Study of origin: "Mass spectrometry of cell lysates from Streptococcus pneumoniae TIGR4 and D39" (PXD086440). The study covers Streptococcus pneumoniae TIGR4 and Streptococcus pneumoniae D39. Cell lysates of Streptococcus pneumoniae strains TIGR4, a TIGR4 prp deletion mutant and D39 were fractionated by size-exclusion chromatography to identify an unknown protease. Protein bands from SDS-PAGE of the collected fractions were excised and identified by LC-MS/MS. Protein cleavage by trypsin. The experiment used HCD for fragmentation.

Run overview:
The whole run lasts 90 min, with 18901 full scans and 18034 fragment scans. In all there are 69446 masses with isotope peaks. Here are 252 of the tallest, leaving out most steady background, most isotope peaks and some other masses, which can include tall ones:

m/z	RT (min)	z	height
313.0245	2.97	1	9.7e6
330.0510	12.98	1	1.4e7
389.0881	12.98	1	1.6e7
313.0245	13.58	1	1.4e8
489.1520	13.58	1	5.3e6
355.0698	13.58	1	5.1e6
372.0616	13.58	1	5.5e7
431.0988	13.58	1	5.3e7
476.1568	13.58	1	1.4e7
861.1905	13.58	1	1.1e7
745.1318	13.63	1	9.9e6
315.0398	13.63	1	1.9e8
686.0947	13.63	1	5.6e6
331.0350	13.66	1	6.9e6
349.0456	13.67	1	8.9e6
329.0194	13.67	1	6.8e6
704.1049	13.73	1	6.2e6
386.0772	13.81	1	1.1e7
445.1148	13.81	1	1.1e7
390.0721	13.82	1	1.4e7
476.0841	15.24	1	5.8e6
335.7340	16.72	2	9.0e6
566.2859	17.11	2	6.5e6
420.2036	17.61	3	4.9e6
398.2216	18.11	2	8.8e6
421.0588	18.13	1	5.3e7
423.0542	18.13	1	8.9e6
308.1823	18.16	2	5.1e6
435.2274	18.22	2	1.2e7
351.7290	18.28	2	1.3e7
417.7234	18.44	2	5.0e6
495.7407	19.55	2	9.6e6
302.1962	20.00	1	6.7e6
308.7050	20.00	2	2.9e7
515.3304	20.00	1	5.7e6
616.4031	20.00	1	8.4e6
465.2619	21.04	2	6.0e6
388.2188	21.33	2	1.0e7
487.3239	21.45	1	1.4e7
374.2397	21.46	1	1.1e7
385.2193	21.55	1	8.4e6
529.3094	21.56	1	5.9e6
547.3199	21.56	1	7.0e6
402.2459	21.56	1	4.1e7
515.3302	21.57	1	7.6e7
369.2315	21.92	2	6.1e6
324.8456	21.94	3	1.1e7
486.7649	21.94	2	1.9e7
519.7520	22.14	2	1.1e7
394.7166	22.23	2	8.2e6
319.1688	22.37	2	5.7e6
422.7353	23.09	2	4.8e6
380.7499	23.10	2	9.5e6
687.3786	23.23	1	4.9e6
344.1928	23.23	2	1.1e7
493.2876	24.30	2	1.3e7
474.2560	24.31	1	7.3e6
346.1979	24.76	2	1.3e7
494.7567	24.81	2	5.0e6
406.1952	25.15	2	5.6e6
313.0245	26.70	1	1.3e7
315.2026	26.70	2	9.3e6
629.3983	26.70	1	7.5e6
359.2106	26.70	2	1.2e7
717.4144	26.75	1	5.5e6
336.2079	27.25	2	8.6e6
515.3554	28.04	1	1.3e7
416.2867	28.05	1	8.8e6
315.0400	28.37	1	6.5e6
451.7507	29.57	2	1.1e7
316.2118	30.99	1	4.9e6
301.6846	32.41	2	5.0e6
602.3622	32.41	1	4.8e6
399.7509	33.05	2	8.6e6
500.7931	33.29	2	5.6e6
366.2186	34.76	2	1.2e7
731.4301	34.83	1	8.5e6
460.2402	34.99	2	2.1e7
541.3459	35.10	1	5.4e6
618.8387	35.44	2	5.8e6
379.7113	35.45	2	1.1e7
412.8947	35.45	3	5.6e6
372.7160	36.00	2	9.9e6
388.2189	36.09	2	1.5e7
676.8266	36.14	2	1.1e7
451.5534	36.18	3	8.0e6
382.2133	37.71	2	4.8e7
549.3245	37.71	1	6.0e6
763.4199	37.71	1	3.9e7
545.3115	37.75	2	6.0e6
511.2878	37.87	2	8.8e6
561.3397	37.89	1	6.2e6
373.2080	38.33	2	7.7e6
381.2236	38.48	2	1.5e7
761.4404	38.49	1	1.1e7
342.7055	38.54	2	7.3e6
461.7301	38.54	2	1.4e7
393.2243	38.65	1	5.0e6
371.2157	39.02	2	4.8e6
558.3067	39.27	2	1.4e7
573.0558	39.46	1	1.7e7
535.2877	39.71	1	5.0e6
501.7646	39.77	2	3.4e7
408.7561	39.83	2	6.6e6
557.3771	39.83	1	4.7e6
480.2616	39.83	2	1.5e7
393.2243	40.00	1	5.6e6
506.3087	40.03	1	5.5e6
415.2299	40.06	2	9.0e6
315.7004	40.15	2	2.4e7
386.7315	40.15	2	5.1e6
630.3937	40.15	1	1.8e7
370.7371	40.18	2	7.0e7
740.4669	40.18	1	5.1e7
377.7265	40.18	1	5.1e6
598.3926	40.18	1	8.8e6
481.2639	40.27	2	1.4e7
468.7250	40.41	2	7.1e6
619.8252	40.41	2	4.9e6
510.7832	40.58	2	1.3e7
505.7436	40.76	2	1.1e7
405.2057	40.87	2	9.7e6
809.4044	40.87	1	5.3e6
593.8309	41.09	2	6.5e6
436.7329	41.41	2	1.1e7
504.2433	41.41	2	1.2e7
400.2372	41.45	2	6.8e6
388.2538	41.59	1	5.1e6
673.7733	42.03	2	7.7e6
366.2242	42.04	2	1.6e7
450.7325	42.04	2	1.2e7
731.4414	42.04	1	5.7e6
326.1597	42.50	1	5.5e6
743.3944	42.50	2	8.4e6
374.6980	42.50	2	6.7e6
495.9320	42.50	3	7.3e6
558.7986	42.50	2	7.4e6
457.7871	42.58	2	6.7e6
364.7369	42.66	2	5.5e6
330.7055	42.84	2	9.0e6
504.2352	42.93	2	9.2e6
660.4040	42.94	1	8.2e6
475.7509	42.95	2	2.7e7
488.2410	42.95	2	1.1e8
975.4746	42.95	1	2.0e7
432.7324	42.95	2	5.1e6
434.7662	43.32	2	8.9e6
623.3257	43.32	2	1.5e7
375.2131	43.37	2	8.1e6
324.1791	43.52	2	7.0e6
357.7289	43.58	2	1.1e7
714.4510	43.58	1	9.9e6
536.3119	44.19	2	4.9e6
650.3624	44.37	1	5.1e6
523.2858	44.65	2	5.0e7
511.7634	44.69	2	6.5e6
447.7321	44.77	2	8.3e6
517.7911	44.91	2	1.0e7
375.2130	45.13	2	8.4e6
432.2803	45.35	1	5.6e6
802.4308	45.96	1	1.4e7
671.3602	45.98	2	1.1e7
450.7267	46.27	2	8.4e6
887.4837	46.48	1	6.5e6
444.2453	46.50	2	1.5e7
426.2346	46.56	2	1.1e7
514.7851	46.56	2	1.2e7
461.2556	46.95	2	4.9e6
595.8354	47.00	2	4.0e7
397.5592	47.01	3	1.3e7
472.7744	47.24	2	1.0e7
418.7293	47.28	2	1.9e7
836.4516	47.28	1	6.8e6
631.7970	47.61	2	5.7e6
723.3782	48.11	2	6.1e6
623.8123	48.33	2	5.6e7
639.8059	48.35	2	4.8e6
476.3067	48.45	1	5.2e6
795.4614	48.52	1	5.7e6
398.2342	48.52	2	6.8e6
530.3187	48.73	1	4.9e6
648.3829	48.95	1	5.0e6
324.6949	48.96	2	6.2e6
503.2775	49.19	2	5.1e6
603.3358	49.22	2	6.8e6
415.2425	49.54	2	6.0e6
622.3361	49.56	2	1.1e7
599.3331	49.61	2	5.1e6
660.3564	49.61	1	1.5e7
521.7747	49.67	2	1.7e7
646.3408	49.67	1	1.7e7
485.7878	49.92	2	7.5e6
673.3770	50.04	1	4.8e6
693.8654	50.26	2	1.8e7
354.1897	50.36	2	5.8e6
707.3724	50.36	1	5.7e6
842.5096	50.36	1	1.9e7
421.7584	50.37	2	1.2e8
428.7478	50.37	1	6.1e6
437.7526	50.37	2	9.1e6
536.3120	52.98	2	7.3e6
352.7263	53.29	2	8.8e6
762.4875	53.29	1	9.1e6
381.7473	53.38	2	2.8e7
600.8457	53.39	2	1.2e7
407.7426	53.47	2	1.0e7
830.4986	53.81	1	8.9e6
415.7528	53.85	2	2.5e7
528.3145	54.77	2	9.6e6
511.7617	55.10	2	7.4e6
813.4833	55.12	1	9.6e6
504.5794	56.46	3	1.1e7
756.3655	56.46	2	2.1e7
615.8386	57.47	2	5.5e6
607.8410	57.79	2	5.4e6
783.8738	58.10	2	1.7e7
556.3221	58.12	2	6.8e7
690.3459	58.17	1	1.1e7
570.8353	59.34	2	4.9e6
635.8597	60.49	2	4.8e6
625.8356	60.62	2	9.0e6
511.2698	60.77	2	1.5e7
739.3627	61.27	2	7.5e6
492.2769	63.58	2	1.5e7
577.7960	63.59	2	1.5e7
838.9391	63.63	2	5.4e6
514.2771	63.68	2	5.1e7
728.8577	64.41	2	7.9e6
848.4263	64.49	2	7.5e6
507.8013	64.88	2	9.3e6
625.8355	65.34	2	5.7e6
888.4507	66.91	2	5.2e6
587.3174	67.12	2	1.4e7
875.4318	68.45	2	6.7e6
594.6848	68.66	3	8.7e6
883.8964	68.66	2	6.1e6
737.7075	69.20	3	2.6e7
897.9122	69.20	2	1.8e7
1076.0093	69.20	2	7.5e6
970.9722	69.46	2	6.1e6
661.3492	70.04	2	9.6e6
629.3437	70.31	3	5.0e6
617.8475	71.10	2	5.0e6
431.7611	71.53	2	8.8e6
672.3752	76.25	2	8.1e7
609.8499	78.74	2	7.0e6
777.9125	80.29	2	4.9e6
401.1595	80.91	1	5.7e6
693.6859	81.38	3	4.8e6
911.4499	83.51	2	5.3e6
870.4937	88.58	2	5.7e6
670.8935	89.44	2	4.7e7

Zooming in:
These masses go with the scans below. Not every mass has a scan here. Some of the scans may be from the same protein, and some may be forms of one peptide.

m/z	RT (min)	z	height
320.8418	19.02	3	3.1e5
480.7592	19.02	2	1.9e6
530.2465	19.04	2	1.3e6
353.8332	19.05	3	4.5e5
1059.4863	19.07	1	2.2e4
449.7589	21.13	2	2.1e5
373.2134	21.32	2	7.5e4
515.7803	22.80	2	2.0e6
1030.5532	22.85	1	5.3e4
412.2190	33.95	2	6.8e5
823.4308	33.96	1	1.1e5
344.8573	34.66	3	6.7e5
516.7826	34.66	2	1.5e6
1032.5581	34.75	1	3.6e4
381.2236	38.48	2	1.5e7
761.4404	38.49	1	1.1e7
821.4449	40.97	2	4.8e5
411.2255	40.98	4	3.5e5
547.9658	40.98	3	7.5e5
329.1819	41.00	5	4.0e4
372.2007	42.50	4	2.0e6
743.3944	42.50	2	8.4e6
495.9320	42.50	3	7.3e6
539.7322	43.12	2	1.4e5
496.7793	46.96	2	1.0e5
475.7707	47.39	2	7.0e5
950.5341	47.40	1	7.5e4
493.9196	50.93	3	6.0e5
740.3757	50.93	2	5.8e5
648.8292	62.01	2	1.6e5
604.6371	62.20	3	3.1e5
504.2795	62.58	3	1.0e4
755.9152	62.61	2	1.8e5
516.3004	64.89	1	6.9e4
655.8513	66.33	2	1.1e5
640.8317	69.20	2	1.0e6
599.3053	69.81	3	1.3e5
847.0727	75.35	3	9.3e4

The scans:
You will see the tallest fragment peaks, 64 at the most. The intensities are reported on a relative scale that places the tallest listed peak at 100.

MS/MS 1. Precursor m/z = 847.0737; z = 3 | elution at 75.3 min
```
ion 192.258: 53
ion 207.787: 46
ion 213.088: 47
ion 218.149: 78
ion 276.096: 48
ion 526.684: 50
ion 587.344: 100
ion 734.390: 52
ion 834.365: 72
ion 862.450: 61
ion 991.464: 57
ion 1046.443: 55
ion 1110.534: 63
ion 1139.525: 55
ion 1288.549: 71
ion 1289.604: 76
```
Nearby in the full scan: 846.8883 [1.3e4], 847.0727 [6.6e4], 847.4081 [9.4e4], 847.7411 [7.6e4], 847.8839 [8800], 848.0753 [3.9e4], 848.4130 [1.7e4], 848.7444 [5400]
Peptide matches:
1) DAFKQEDPDLEIFEQM[+15.9949]GAGALAK	90%
From: Probable nitronate monooxygenase (fabK, A0A0H2ZNM6)
Peak labels:
213.088	DP internal
218.149	y2
587.344	y7
734.390	y8
834.365	b7
862.450	y9
1046.443	b9
1288.549	b11

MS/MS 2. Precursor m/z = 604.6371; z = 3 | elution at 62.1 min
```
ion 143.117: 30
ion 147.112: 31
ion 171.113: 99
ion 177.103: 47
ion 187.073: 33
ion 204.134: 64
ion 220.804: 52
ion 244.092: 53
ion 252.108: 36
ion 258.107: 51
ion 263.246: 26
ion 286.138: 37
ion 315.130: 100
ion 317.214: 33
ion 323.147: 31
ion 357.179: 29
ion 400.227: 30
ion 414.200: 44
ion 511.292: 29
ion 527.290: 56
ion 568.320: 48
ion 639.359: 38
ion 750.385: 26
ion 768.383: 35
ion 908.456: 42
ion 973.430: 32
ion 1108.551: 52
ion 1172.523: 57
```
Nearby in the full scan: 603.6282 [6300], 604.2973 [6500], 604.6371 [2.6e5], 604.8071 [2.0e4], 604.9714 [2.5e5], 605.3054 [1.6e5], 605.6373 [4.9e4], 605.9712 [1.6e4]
Peptide matches:
1) IGADAVIAEGM[+15.9949]EAGGHIGK	99%
From: Probable nitronate monooxygenase (fabK, A0A0H2ZNM6)
Peak labels:
143.117	a2
147.112	y1
171.113	b2
187.073	AD internal
204.134	y2
244.092	GAD internal
252.108	GGH internal
258.107	ADA internal
286.138	DAV internal
315.130	GADA internal
317.214	y3
323.147	AGGH internal
357.179	b4
511.292	y5
527.290	b6
568.320	y6
639.359	y7
750.385	y8-H2O
908.456	y10-CH4SO
1172.523	y12

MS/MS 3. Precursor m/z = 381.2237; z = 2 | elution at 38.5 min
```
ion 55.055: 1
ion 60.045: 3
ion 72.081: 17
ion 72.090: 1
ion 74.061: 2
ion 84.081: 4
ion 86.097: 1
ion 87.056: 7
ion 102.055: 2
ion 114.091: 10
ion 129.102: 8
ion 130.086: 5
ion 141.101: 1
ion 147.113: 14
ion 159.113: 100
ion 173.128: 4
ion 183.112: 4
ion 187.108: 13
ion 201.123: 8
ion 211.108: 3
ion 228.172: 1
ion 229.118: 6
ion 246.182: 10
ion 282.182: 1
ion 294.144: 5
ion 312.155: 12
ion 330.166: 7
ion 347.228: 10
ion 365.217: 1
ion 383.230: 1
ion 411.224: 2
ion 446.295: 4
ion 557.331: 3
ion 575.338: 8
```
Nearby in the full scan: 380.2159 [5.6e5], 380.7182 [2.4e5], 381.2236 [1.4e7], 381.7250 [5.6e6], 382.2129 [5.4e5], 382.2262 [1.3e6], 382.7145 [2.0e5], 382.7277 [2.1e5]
Peptide matches:
1) SVEVTVK	99%
From: Small ribosomal subunit protein uS11 (rpsK, Q04ML2)
Peak labels:
60.045	a1
72.081	immonium V
74.061	immonium T
84.081	immonium K-NH3
102.055	immonium E
129.102	y1-H2O
130.086	y1-NH3
147.113	y1
159.113	a2
173.128	VT-CO internal
183.112	VT-H2O internal
187.108	b2
201.123	VT internal
211.108	VE-H2O internal
228.172	y2-H2O
229.118	VE internal
246.182	y2
312.155	EVT-H2O internal
330.166	EVT internal
347.228	y3
446.295	y4
557.331	y5-H2O
575.338	y5

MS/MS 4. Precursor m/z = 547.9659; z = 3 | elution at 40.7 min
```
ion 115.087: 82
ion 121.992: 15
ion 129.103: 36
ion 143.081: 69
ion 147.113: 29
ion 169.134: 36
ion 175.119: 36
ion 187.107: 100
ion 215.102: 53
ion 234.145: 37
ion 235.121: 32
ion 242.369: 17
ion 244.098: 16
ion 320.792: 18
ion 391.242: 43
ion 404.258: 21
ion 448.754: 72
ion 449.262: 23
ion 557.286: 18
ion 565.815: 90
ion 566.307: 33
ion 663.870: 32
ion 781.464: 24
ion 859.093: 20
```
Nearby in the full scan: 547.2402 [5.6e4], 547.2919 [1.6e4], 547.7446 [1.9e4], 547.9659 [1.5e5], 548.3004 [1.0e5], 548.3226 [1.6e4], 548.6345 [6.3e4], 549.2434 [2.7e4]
Peptide matches:
1) DVTPVPHN[+0.9840]GARPPKR	90%
From: Small ribosomal subunit protein uS11 (rpsK, Q04ML2)
Peak labels:
175.119	y1
187.107	a2
215.102	b2
235.121	PH internal
391.242	y7^2+
448.754	y8^2+
565.815	y10^2+
663.870	y12^2+
781.464	y7

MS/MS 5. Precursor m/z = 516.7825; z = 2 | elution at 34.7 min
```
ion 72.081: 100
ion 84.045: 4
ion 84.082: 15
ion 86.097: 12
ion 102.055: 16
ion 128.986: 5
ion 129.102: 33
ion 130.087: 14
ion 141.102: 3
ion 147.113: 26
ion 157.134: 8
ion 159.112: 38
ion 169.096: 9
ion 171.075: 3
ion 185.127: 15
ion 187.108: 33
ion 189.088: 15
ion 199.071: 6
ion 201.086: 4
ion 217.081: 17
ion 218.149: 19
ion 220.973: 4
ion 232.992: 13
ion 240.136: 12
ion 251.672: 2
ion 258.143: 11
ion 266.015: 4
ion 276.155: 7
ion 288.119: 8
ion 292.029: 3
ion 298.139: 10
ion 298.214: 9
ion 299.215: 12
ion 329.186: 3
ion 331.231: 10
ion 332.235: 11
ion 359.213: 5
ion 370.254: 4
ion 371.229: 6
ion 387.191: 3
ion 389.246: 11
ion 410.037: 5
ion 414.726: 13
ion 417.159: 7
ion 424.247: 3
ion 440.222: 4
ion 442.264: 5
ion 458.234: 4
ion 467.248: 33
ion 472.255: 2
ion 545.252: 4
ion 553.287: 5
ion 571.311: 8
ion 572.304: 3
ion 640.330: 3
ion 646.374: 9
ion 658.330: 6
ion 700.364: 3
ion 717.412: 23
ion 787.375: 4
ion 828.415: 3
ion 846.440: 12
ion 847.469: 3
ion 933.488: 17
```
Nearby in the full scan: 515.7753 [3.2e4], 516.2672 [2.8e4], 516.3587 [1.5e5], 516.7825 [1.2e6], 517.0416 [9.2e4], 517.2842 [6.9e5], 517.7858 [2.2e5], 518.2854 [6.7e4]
Peptide matches:
1) VSEAEKLEK	99%
From: Trans-2-decenoyl-[acyl-carrier-protein] isomerase (fabM, Q8DR19)
Peak labels:
72.081	immonium V
84.045	immonium E-H2O
84.082	immonium K-NH3
86.097	immonium L/I
102.055	immonium E
129.102	y1-H2O
130.087	y1-NH3
147.113	y1
159.112	a2
169.096	b2-H2O
187.108	b2
189.088	SE-CO internal
199.071	SE-H2O internal
201.086	EA internal
217.081	SE internal
258.143	y2-H2O
276.155	y2
288.119	SEA internal
298.139	b3-H2O
359.213	y6^2+
371.229	y3-H2O
387.191	b4
389.246	y3
414.726	y7-H2O^2+
417.159	SEAE internal
442.264	AEKL internal
467.248	y8^2+
646.374	y5
717.412	y6
933.488	y8

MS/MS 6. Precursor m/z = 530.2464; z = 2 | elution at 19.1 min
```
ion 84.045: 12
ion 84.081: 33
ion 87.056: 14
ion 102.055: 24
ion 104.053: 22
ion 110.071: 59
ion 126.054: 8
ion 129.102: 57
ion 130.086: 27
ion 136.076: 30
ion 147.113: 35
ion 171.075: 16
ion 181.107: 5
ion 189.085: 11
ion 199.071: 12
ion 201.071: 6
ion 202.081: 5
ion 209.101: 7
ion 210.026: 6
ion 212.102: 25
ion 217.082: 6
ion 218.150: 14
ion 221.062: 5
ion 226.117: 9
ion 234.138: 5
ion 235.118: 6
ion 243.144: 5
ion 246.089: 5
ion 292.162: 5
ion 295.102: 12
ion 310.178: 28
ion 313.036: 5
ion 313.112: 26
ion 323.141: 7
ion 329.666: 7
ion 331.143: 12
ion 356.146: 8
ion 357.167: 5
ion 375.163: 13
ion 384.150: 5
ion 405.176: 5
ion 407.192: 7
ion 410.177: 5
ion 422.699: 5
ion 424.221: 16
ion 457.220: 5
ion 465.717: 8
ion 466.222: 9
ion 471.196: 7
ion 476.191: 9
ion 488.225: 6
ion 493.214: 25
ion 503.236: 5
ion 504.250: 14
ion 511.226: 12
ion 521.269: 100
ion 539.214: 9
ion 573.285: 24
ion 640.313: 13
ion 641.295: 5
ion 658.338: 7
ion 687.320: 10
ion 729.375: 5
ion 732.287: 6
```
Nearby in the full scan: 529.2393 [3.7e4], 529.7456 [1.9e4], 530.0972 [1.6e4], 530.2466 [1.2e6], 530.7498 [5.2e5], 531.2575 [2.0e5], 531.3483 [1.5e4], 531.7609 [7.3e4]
Peptide matches:
1) ESNAHPNYK	99%
From: Probable nitronate monooxygenase (fabK, A0A0H2ZNM6)
Peak labels:
84.045	immonium E-H2O
84.081	immonium K-NH3
87.056	immonium N
102.055	a1
110.071	immonium H
129.102	y1-H2O
130.086	y1-NH3
136.076	immonium Y
147.113	y1
189.085	a2
199.071	b2-H2O
202.081	SN internal
212.102	PN internal
217.082	b2
235.118	HP internal
310.178	y2
313.112	b3-H2O
329.666	y5^2+
384.150	b4-H2O
407.192	y3-NH3
410.177	SNAH internal
424.221	y3
457.220	y8-NH3^2+
465.717	y8^2+
504.250	y4-NH3
511.226	a5
521.269	y4
539.214	b5
641.295	y5-NH3
658.338	y5
729.375	y6

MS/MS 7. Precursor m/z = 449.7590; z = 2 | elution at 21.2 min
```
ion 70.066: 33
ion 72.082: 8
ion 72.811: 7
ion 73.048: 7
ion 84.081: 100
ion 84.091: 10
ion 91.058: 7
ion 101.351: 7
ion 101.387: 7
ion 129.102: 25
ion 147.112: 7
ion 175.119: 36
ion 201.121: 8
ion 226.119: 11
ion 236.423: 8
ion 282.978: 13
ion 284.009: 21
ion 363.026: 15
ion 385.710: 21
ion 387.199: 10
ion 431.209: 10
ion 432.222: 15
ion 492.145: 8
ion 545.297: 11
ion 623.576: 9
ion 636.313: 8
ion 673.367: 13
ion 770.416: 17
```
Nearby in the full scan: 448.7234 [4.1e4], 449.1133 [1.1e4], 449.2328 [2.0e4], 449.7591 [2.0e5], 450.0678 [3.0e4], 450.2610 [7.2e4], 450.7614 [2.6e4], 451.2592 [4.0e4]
Peptide matches:
1) KPQIQER	99%
From: GTP cyclohydrolase 1 (folE, Q04MF9)
Peak labels:
70.066	immonium P
84.081	immonium K-NH3
175.119	y1
385.710	y6^2+
432.222	y3
545.297	y4
673.367	y5
770.416	y6

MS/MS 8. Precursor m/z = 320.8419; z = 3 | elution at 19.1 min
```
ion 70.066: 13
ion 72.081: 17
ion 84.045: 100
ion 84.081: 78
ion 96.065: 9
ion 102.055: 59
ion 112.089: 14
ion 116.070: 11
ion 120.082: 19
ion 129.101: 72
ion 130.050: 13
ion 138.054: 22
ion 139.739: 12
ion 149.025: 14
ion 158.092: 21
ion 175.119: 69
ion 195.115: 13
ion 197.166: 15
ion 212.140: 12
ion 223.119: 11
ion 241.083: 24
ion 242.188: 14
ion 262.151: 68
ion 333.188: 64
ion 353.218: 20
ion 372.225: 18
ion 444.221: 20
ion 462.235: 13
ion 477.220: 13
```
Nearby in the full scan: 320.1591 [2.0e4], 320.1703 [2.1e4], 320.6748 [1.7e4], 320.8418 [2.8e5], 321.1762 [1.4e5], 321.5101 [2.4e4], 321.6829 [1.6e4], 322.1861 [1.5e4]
Peptide matches:
1) KIQEEASR	99%
From: Probable nitronate monooxygenase (fabK, A0A0H2ZNM6)
Peak labels:
84.045	immonium E-H2O
84.081	immonium K-NH3
102.055	immonium E
112.089	immonium R-NH3
158.092	y1-NH3
175.119	y1
242.188	b2
262.151	y2
333.188	y3
353.218	b3-NH3
444.221	y4-H2O
462.235	y4

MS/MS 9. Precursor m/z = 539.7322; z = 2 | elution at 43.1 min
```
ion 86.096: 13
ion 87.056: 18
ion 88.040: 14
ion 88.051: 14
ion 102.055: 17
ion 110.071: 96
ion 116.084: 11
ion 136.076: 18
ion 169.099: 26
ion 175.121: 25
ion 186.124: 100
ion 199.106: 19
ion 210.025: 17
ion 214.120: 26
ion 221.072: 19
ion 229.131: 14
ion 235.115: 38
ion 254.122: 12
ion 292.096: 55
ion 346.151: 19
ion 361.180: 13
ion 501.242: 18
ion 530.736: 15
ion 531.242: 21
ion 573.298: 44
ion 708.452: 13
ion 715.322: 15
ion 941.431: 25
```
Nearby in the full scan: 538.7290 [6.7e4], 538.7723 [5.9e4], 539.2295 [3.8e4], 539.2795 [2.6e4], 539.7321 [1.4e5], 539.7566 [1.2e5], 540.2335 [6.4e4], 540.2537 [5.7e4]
Peptide matches: not identified

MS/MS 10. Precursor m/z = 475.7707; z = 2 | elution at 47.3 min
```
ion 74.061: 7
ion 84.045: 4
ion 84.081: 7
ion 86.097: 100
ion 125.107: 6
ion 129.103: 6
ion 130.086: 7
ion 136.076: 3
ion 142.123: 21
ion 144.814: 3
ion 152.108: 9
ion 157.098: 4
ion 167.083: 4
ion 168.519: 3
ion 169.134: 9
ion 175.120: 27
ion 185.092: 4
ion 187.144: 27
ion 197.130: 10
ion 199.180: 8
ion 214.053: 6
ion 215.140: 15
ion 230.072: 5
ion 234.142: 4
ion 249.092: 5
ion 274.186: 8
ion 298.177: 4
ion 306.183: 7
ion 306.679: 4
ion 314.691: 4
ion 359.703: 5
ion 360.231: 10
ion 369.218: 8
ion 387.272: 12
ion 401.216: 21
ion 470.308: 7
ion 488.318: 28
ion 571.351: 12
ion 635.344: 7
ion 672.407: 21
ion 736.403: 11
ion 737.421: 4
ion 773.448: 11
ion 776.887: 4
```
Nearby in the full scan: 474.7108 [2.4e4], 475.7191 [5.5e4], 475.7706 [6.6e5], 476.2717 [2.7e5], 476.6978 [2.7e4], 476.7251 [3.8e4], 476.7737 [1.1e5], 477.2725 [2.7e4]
Peptide matches:
1) LTTM[+15.9949]TLVR	99%
From: Probable nitronate monooxygenase (fabK, A0A0H2ZNM6)
Peak labels:
74.061	immonium T
86.097	immonium L/I
175.120	y1
187.144	a2
197.130	b2-H2O
215.140	b2
249.092	TM[+15.9949] internal
274.186	y2
298.177	b3-H2O
359.703	y6-H2O^2+
387.272	y3
470.308	y4-H2O
488.318	y4
672.407	y6-CH4SO
736.403	y6
773.448	y7-CH4SO

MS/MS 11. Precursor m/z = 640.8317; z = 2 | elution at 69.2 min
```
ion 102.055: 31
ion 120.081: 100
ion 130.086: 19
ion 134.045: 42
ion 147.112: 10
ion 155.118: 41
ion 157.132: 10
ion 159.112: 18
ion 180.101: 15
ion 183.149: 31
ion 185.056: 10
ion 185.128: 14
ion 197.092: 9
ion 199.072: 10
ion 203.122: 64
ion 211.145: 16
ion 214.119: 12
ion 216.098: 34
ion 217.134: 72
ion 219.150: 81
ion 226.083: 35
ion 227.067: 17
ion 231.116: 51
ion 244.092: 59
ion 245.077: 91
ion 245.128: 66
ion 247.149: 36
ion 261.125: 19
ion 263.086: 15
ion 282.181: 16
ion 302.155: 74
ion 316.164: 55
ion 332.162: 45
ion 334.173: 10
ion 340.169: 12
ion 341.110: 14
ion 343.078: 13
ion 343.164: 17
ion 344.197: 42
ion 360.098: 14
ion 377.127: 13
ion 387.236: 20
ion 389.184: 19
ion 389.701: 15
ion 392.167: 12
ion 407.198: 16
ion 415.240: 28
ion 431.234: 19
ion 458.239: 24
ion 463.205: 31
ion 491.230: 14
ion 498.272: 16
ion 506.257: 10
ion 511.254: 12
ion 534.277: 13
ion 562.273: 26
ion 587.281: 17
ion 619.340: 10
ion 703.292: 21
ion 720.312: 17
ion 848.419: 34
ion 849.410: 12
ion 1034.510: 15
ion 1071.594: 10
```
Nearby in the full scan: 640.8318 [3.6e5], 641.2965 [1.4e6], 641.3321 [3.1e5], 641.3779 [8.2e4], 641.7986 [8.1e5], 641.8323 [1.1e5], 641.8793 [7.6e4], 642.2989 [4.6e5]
Peptide matches:
1) VFSVGGDLVEMK	99%
From: Trans-2-decenoyl-[acyl-carrier-protein] isomerase (fabM, Q8DR19)
Peak labels:
102.055	immonium E
120.081	immonium F
130.086	y1-NH3
147.112	y1
219.150	a2
261.125	y2-NH3
316.164	b3-H2O
334.173	b3
389.184	y3-H2O
407.198	y3
415.240	b4-H2O
506.257	y4
619.340	y5
848.419	y8
1034.510	y10

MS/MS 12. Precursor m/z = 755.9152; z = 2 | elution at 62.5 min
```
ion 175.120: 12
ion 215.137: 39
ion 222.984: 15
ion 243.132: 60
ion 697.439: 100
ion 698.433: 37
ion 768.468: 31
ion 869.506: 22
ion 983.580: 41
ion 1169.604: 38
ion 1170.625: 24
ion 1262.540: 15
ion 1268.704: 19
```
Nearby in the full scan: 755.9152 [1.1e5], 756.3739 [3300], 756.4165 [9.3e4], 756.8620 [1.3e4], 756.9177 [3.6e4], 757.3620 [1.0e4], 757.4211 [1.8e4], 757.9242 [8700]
Peptide matches:
1) LEVGENTAPVAAALR	99%
From: Hydrolase, NUDIX family protein (SPD_0875, A0A0H2ZMG9)
Peak labels:
175.120	y1
215.137	a2
243.132	b2
697.439	y7
768.468	y8
869.506	y9
983.580	y10
1169.604	y12
1268.704	y13

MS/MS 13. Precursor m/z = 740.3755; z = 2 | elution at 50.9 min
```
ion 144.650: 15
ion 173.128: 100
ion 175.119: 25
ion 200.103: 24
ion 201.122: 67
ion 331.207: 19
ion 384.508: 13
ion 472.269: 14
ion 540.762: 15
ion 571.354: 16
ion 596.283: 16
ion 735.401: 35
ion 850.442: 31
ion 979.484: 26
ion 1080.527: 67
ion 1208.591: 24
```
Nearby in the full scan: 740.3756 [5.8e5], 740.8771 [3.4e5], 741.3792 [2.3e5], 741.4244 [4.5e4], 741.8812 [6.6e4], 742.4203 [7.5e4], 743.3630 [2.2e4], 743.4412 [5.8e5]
Peptide matches:
1) SLAQTEDFKEGVR	99%
From: Trans-2-decenoyl-[acyl-carrier-protein] isomerase (fabM, Q8DR19)
Peak labels:
173.128	a2
175.119	y1
200.103	AQ internal
201.122	b2
331.207	y3
540.762	y9^2+
596.283	y10-NH3^2+
735.401	y6
850.442	y7
979.484	y8
1080.527	y9
1208.591	y10

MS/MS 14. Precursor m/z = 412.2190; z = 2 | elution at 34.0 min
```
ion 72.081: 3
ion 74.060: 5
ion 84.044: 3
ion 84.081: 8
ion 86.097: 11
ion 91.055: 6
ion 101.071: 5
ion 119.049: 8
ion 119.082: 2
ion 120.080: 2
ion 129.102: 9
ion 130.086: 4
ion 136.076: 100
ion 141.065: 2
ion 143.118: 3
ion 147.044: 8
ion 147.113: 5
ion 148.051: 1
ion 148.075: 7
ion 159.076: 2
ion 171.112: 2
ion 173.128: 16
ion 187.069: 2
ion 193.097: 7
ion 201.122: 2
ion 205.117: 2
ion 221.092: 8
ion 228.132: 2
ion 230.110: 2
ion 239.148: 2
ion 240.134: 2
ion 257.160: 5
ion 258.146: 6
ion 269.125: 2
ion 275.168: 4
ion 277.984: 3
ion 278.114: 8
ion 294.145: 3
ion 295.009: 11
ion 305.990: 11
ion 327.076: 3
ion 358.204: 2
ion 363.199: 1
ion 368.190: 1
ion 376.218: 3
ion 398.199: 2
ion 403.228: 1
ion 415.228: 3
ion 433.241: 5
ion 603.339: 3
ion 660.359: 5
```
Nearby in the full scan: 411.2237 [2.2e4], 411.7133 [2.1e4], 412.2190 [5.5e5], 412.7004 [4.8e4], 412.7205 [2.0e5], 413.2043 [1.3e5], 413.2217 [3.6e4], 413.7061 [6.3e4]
Peptide matches:
1) YGGLGTQK	99%
From: Enolase (eno, Q04KG2)
Peak labels:
74.060	immonium T
84.044	immonium Q-NH3
84.081	immonium K-NH3
86.097	immonium L/I
101.071	immonium Q
129.102	y1-H2O
130.086	y1-NH3
136.076	immonium Y
141.065	GT-H2O internal
143.118	GL-CO internal
147.113	y1
159.076	GT internal
171.112	GL internal
193.097	a2
221.092	b2
228.132	GGL internal
257.160	y2-H2O
258.146	y2-NH3
275.168	y2
278.114	b3
358.204	y3-H2O
376.218	y3
415.228	y4-H2O
433.241	y4
603.339	y6
660.359	y7

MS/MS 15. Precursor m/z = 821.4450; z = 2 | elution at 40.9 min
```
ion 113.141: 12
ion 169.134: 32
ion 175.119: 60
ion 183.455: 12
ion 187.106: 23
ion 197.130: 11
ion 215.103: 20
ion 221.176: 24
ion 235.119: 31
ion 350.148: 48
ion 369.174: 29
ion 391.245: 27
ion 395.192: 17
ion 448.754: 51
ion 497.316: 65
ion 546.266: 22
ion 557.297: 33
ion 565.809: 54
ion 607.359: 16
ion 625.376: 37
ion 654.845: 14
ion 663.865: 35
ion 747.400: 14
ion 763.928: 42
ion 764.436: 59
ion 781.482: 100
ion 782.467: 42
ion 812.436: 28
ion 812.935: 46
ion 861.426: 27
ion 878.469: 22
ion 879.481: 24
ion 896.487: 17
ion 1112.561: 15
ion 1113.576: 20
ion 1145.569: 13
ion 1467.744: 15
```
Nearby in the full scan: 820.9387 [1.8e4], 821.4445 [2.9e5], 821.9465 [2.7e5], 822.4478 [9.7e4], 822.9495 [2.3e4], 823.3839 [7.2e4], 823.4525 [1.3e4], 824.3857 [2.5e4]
The same neutral mass as scan 4, in a different charge state and at about the same time. Recurring here: that scan's b2, y1, y7, y7^2+, y8^2+, y10^2+ and y12^2+.
Peptide matches:
1) DVTPVPHN[+0.9840]GARPPKR	98%
From: Small ribosomal subunit protein uS11 (rpsK, Q04ML2)
Peak labels:
175.119	y1
187.106	a2
215.103	b2
235.119	PH internal
350.148	PHN[+0.9840] internal
391.245	y7^2+
395.192	b4-H2O
448.754	y8^2+
497.316	y4
546.266	PVPHN[+0.9840] internal
557.297	y10-NH3^2+
565.809	y10^2+
663.865	y12^2+
763.928	y14^2+
764.436	y14^2+ isotope
781.482	y7
812.436	p-H2O^2+
812.935	p-NH3^2+
861.426	b8
879.481	y8-NH3
1113.576	y10-NH3
1145.569	b11
1467.744	b14

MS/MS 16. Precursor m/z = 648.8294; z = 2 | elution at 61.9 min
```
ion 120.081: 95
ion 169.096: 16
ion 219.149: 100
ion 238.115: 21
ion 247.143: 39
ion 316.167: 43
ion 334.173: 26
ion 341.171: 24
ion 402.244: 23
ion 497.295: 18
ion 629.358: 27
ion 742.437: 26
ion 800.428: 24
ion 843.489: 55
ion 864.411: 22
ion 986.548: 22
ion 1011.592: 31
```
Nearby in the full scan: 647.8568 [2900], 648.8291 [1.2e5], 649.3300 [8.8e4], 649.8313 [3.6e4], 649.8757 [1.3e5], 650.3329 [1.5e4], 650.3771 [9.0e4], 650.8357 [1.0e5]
Peptide matches:
1) VFSVGGDLVEM[+15.9949]K	90%
From: Trans-2-decenoyl-[acyl-carrier-protein] isomerase (fabM, Q8DR19)
Peak labels:
120.081	immonium F
219.149	a2
247.143	b2
316.167	b3-H2O
334.173	b3
864.411	y8

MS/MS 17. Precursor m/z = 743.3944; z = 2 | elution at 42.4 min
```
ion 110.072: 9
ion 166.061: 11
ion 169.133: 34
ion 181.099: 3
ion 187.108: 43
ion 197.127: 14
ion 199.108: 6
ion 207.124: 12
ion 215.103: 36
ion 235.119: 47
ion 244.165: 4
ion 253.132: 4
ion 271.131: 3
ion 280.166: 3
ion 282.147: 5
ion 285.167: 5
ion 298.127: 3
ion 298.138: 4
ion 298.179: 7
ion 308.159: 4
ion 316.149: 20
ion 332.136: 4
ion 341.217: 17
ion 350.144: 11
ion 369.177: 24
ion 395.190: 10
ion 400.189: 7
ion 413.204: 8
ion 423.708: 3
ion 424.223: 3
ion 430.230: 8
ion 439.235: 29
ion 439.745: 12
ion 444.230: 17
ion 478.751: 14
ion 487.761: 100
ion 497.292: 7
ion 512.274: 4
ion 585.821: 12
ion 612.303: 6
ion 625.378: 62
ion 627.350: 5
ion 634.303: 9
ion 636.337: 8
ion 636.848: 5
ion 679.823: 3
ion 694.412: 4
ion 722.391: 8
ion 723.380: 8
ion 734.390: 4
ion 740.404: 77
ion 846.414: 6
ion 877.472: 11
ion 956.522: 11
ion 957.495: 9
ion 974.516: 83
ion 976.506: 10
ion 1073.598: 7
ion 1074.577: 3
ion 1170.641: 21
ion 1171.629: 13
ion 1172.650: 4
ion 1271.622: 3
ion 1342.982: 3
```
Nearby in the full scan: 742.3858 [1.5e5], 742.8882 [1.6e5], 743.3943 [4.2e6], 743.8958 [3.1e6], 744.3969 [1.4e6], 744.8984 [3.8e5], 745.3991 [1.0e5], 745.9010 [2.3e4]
Against scan 15, the neutral mass is about 156.10 Da lighter. Shared peaks include scan 15's b2. Moved by the same mass, divided by the ion's charge: scan 15's y4 to 341.217 (y3 here), y7 to 625.378 (y6 here), y10^2+ to 487.761 (y9^2+ here), y12^2+ to 585.821 (y11^2+ here).
Peptide matches:
1) DVTPVPHN[+0.9840]GARPPK	99%
From: Small ribosomal subunit protein uS11 (rpsK, Q04ML2)
Peak labels:
110.072	immonium H
169.133	PV-CO internal
181.099	TP-H2O internal
187.108	a2
197.127	PV internal
199.108	TP internal
207.124	PH-CO internal
215.103	b2
235.119	PH internal
244.165	y2
285.167	GAR internal
298.138	b3-H2O
316.149	b3
341.217	y3
350.144	PHN[+0.9840] internal
395.190	b4-H2O
413.204	b4
439.235	y8^2+
487.761	y9^2+
512.274	b5
585.821	y11^2+
625.378	y6
627.350	y12-H2O^2+
634.303	PHN[+0.9840]GAR internal
636.337	y12^2+
723.380	y7-NH3
734.390	p-H2O^2+
740.404	y7
877.472	y8
957.495	y9-NH3
974.516	y9
1073.598	y10
1170.641	y11

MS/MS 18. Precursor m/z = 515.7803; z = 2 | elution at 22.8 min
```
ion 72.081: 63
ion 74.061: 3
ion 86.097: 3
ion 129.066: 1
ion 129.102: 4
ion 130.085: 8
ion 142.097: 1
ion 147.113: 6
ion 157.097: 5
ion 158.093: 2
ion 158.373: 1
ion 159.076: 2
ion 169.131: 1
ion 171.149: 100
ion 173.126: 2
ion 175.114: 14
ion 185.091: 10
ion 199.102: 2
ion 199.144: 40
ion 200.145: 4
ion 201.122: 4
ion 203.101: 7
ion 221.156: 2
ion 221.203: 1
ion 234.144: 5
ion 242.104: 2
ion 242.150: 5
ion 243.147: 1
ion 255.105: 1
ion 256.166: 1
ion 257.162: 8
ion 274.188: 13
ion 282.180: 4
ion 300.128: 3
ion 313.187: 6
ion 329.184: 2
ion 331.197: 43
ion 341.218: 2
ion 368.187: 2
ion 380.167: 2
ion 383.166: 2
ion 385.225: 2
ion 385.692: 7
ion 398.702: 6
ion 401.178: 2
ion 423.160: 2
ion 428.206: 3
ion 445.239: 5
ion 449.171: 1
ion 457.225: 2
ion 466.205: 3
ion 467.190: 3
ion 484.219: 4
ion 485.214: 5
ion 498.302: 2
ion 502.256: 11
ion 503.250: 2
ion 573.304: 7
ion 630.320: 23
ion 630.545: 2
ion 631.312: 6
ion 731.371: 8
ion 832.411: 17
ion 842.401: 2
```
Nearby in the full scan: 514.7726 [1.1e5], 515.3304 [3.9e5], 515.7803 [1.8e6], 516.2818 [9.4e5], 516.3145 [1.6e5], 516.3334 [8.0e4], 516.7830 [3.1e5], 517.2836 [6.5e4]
Peptide matches:
1) VVTTGAGNPSK	99%
From: Probable nitronate monooxygenase (fabK, A0A0H2ZNM6)
Peak labels:
72.081	immonium V
74.061	immonium T
129.066	GA internal
129.102	y1-H2O
130.085	y1-NH3
147.113	y1
157.097	PS-CO internal
159.076	TG internal
171.149	a2
173.126	VT-CO internal
185.091	PS internal
199.144	b2
201.122	VT internal
203.101	TT internal
234.144	y2
282.180	b3-H2O
300.128	GAGN internal
313.187	y3-H2O
331.197	y3
428.206	y4-NH3
445.239	y4
502.256	y5
573.304	y6
630.320	y7
731.371	y8
832.411	y9

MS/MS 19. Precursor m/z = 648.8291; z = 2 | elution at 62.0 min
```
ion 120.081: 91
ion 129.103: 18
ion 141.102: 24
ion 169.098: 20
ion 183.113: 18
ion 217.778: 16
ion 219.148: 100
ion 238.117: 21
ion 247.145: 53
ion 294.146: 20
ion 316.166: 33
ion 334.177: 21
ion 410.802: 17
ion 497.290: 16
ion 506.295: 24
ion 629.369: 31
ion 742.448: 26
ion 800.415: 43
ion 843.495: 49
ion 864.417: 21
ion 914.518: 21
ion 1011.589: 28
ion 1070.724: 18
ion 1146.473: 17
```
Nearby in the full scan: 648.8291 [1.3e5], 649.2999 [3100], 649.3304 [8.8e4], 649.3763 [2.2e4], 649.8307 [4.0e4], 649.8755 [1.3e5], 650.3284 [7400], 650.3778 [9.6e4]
Same precursor as scan 16 and at about the same time. Shared peaks include scan 16's b2, b3 and y8.
Peptide matches:
1) VFSVGGDLVEM[+15.9949]K	90%
From: Trans-2-decenoyl-[acyl-carrier-protein] isomerase (fabM, Q8DR19)
Peak labels:
120.081	immonium F
129.103	y1-H2O
219.148	a2
247.145	b2
294.146	y2
316.166	b3-H2O
334.177	b3
800.415	y8-CH4SO
864.417	y8

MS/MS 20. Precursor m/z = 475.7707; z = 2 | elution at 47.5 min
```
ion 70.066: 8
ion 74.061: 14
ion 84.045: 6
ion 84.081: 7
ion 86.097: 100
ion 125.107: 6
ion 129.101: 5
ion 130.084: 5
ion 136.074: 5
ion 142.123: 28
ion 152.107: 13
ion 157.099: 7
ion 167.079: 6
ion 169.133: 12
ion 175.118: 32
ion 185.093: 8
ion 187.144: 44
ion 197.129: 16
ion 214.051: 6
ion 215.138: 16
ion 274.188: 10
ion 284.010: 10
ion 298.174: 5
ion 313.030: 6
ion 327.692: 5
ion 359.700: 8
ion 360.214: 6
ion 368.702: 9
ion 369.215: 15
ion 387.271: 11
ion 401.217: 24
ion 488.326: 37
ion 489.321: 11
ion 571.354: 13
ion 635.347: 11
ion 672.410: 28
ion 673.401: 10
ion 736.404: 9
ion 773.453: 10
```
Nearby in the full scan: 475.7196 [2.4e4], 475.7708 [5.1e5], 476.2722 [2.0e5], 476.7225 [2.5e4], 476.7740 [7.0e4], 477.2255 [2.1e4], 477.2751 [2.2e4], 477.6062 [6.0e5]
Same precursor as scan 10 and at about the same time. The peaks in common include scan 10's b2, y1, y2, y3, y4 and y6.
Peptide matches:
1) LTTM[+15.9949]TLVR	99%
From: Probable nitronate monooxygenase (fabK, A0A0H2ZNM6)
Peak labels:
74.061	immonium T
86.097	immonium L/I
175.118	y1
187.144	a2
197.129	b2-H2O
215.138	b2
274.188	y2
298.174	b3-H2O
359.700	y6-H2O^2+
368.702	y6^2+
387.271	y3
488.326	y4
571.354	y5-CH4SO
635.347	y5
736.404	y6
773.453	y7-CH4SO

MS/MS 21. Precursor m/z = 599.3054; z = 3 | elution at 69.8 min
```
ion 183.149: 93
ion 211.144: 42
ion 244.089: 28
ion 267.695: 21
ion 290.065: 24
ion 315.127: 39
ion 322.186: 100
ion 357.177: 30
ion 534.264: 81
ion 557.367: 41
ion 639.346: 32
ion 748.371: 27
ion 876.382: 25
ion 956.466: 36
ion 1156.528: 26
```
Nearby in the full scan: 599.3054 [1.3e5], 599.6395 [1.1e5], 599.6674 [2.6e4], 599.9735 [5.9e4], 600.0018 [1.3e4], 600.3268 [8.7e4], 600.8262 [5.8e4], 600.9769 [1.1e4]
Against scan 2, this peptide measures about 16.00 Da lighter. Shared peaks include that scan's b4 and y7. Shifted by that mass: scan 2's y12 to 1156.528.
Peptide matches:
1) IGADAVIAEGMEAGGHIGK	60%
From: Probable nitronate monooxygenase (fabK, A0A0H2ZNM6), if the peptide is right
Peak labels:
357.177	b4
639.346	y7
956.466	y10
1156.528	y12

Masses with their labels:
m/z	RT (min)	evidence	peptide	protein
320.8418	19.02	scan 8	KIQEEASR	fabK
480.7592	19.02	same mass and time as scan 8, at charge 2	KIQEEASR	fabK
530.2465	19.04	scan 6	ESNAHPNYK	fabK
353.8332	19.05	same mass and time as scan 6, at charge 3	ESNAHPNYK	fabK
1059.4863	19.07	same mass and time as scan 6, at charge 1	ESNAHPNYK	fabK
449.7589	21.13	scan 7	KPQIQER	folE
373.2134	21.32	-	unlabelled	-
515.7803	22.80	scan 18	VVTTGAGNPSK	fabK
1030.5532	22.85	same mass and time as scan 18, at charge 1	VVTTGAGNPSK	fabK
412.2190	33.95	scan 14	YGGLGTQK	eno
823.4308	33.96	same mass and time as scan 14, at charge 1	YGGLGTQK	eno
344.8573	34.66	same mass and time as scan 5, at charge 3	VSEAEKLEK	fabM
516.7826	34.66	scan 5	VSEAEKLEK	fabM
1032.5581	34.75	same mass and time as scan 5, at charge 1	VSEAEKLEK	fabM
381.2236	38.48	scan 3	SVEVTVK	rpsK
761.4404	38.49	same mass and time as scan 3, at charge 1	SVEVTVK	rpsK
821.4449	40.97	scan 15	DVTPVPHN[+0.9840]GARPPKR	rpsK
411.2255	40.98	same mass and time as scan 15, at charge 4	DVTPVPHN[+0.9840]GARPPKR	rpsK
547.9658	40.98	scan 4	DVTPVPHN[+0.9840]GARPPKR	rpsK
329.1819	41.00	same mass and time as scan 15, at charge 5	DVTPVPHN[+0.9840]GARPPKR	rpsK
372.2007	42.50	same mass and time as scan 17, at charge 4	DVTPVPHN[+0.9840]GARPPK	rpsK
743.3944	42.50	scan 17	DVTPVPHN[+0.9840]GARPPK	rpsK
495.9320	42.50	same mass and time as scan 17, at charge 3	DVTPVPHN[+0.9840]GARPPK	rpsK
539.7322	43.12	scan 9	unlabelled	-
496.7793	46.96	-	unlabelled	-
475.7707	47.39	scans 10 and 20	LTTM[+15.9949]TLVR	fabK
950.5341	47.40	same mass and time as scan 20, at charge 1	LTTM[+15.9949]TLVR	fabK
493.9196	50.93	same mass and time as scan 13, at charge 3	SLAQTEDFKEGVR	fabM
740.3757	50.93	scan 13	SLAQTEDFKEGVR	fabM
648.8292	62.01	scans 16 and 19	VFSVGGDLVEM[+15.9949]K	fabM
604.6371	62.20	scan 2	IGADAVIAEGM[+15.9949]EAGGHIGK	fabK
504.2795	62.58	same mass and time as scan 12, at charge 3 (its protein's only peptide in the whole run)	LEVGENTAPVAAALR	Hydrolase, NUDIX family protein (A0A0H2ZMG9) (rests on one peptide)
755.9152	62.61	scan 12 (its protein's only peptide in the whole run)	LEVGENTAPVAAALR	Hydrolase, NUDIX family protein (A0A0H2ZMG9) (rests on one peptide)
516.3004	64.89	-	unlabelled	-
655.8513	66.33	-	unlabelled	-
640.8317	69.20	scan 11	VFSVGGDLVEMK	fabM
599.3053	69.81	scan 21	IGADAVIAEGMEAGGHIGK (uncertain)	fabK, if the peptide is right
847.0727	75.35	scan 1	DAFKQEDPDLEIFEQM[+15.9949]GAGALAK	fabK

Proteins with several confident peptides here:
- Scans 1, 2, 6, 8, 10, 18 and 20: 6 peptides of Probable nitronate monooxygenase (fabK, A0A0H2ZNM6). These scans cover residues 91-101, 129-155, 199-207, 246-268 and 309-316 of its 324 residues. Scan 21 may belong here too.
- Scans 3, 4, 15 and 17: 3 peptides of Small ribosomal subunit protein uS11 (rpsK, Q04ML2). These scans cover residues 79-85 and 110-124 of its 127 residues.
- Scans 5, 11, 13, 16 and 19: 3 peptides of Trans-2-decenoyl-[acyl-carrier-protein] isomerase (fabM, Q8DR19). These scans cover residues 58-69, 183-191 and 236-248 of its 261 residues.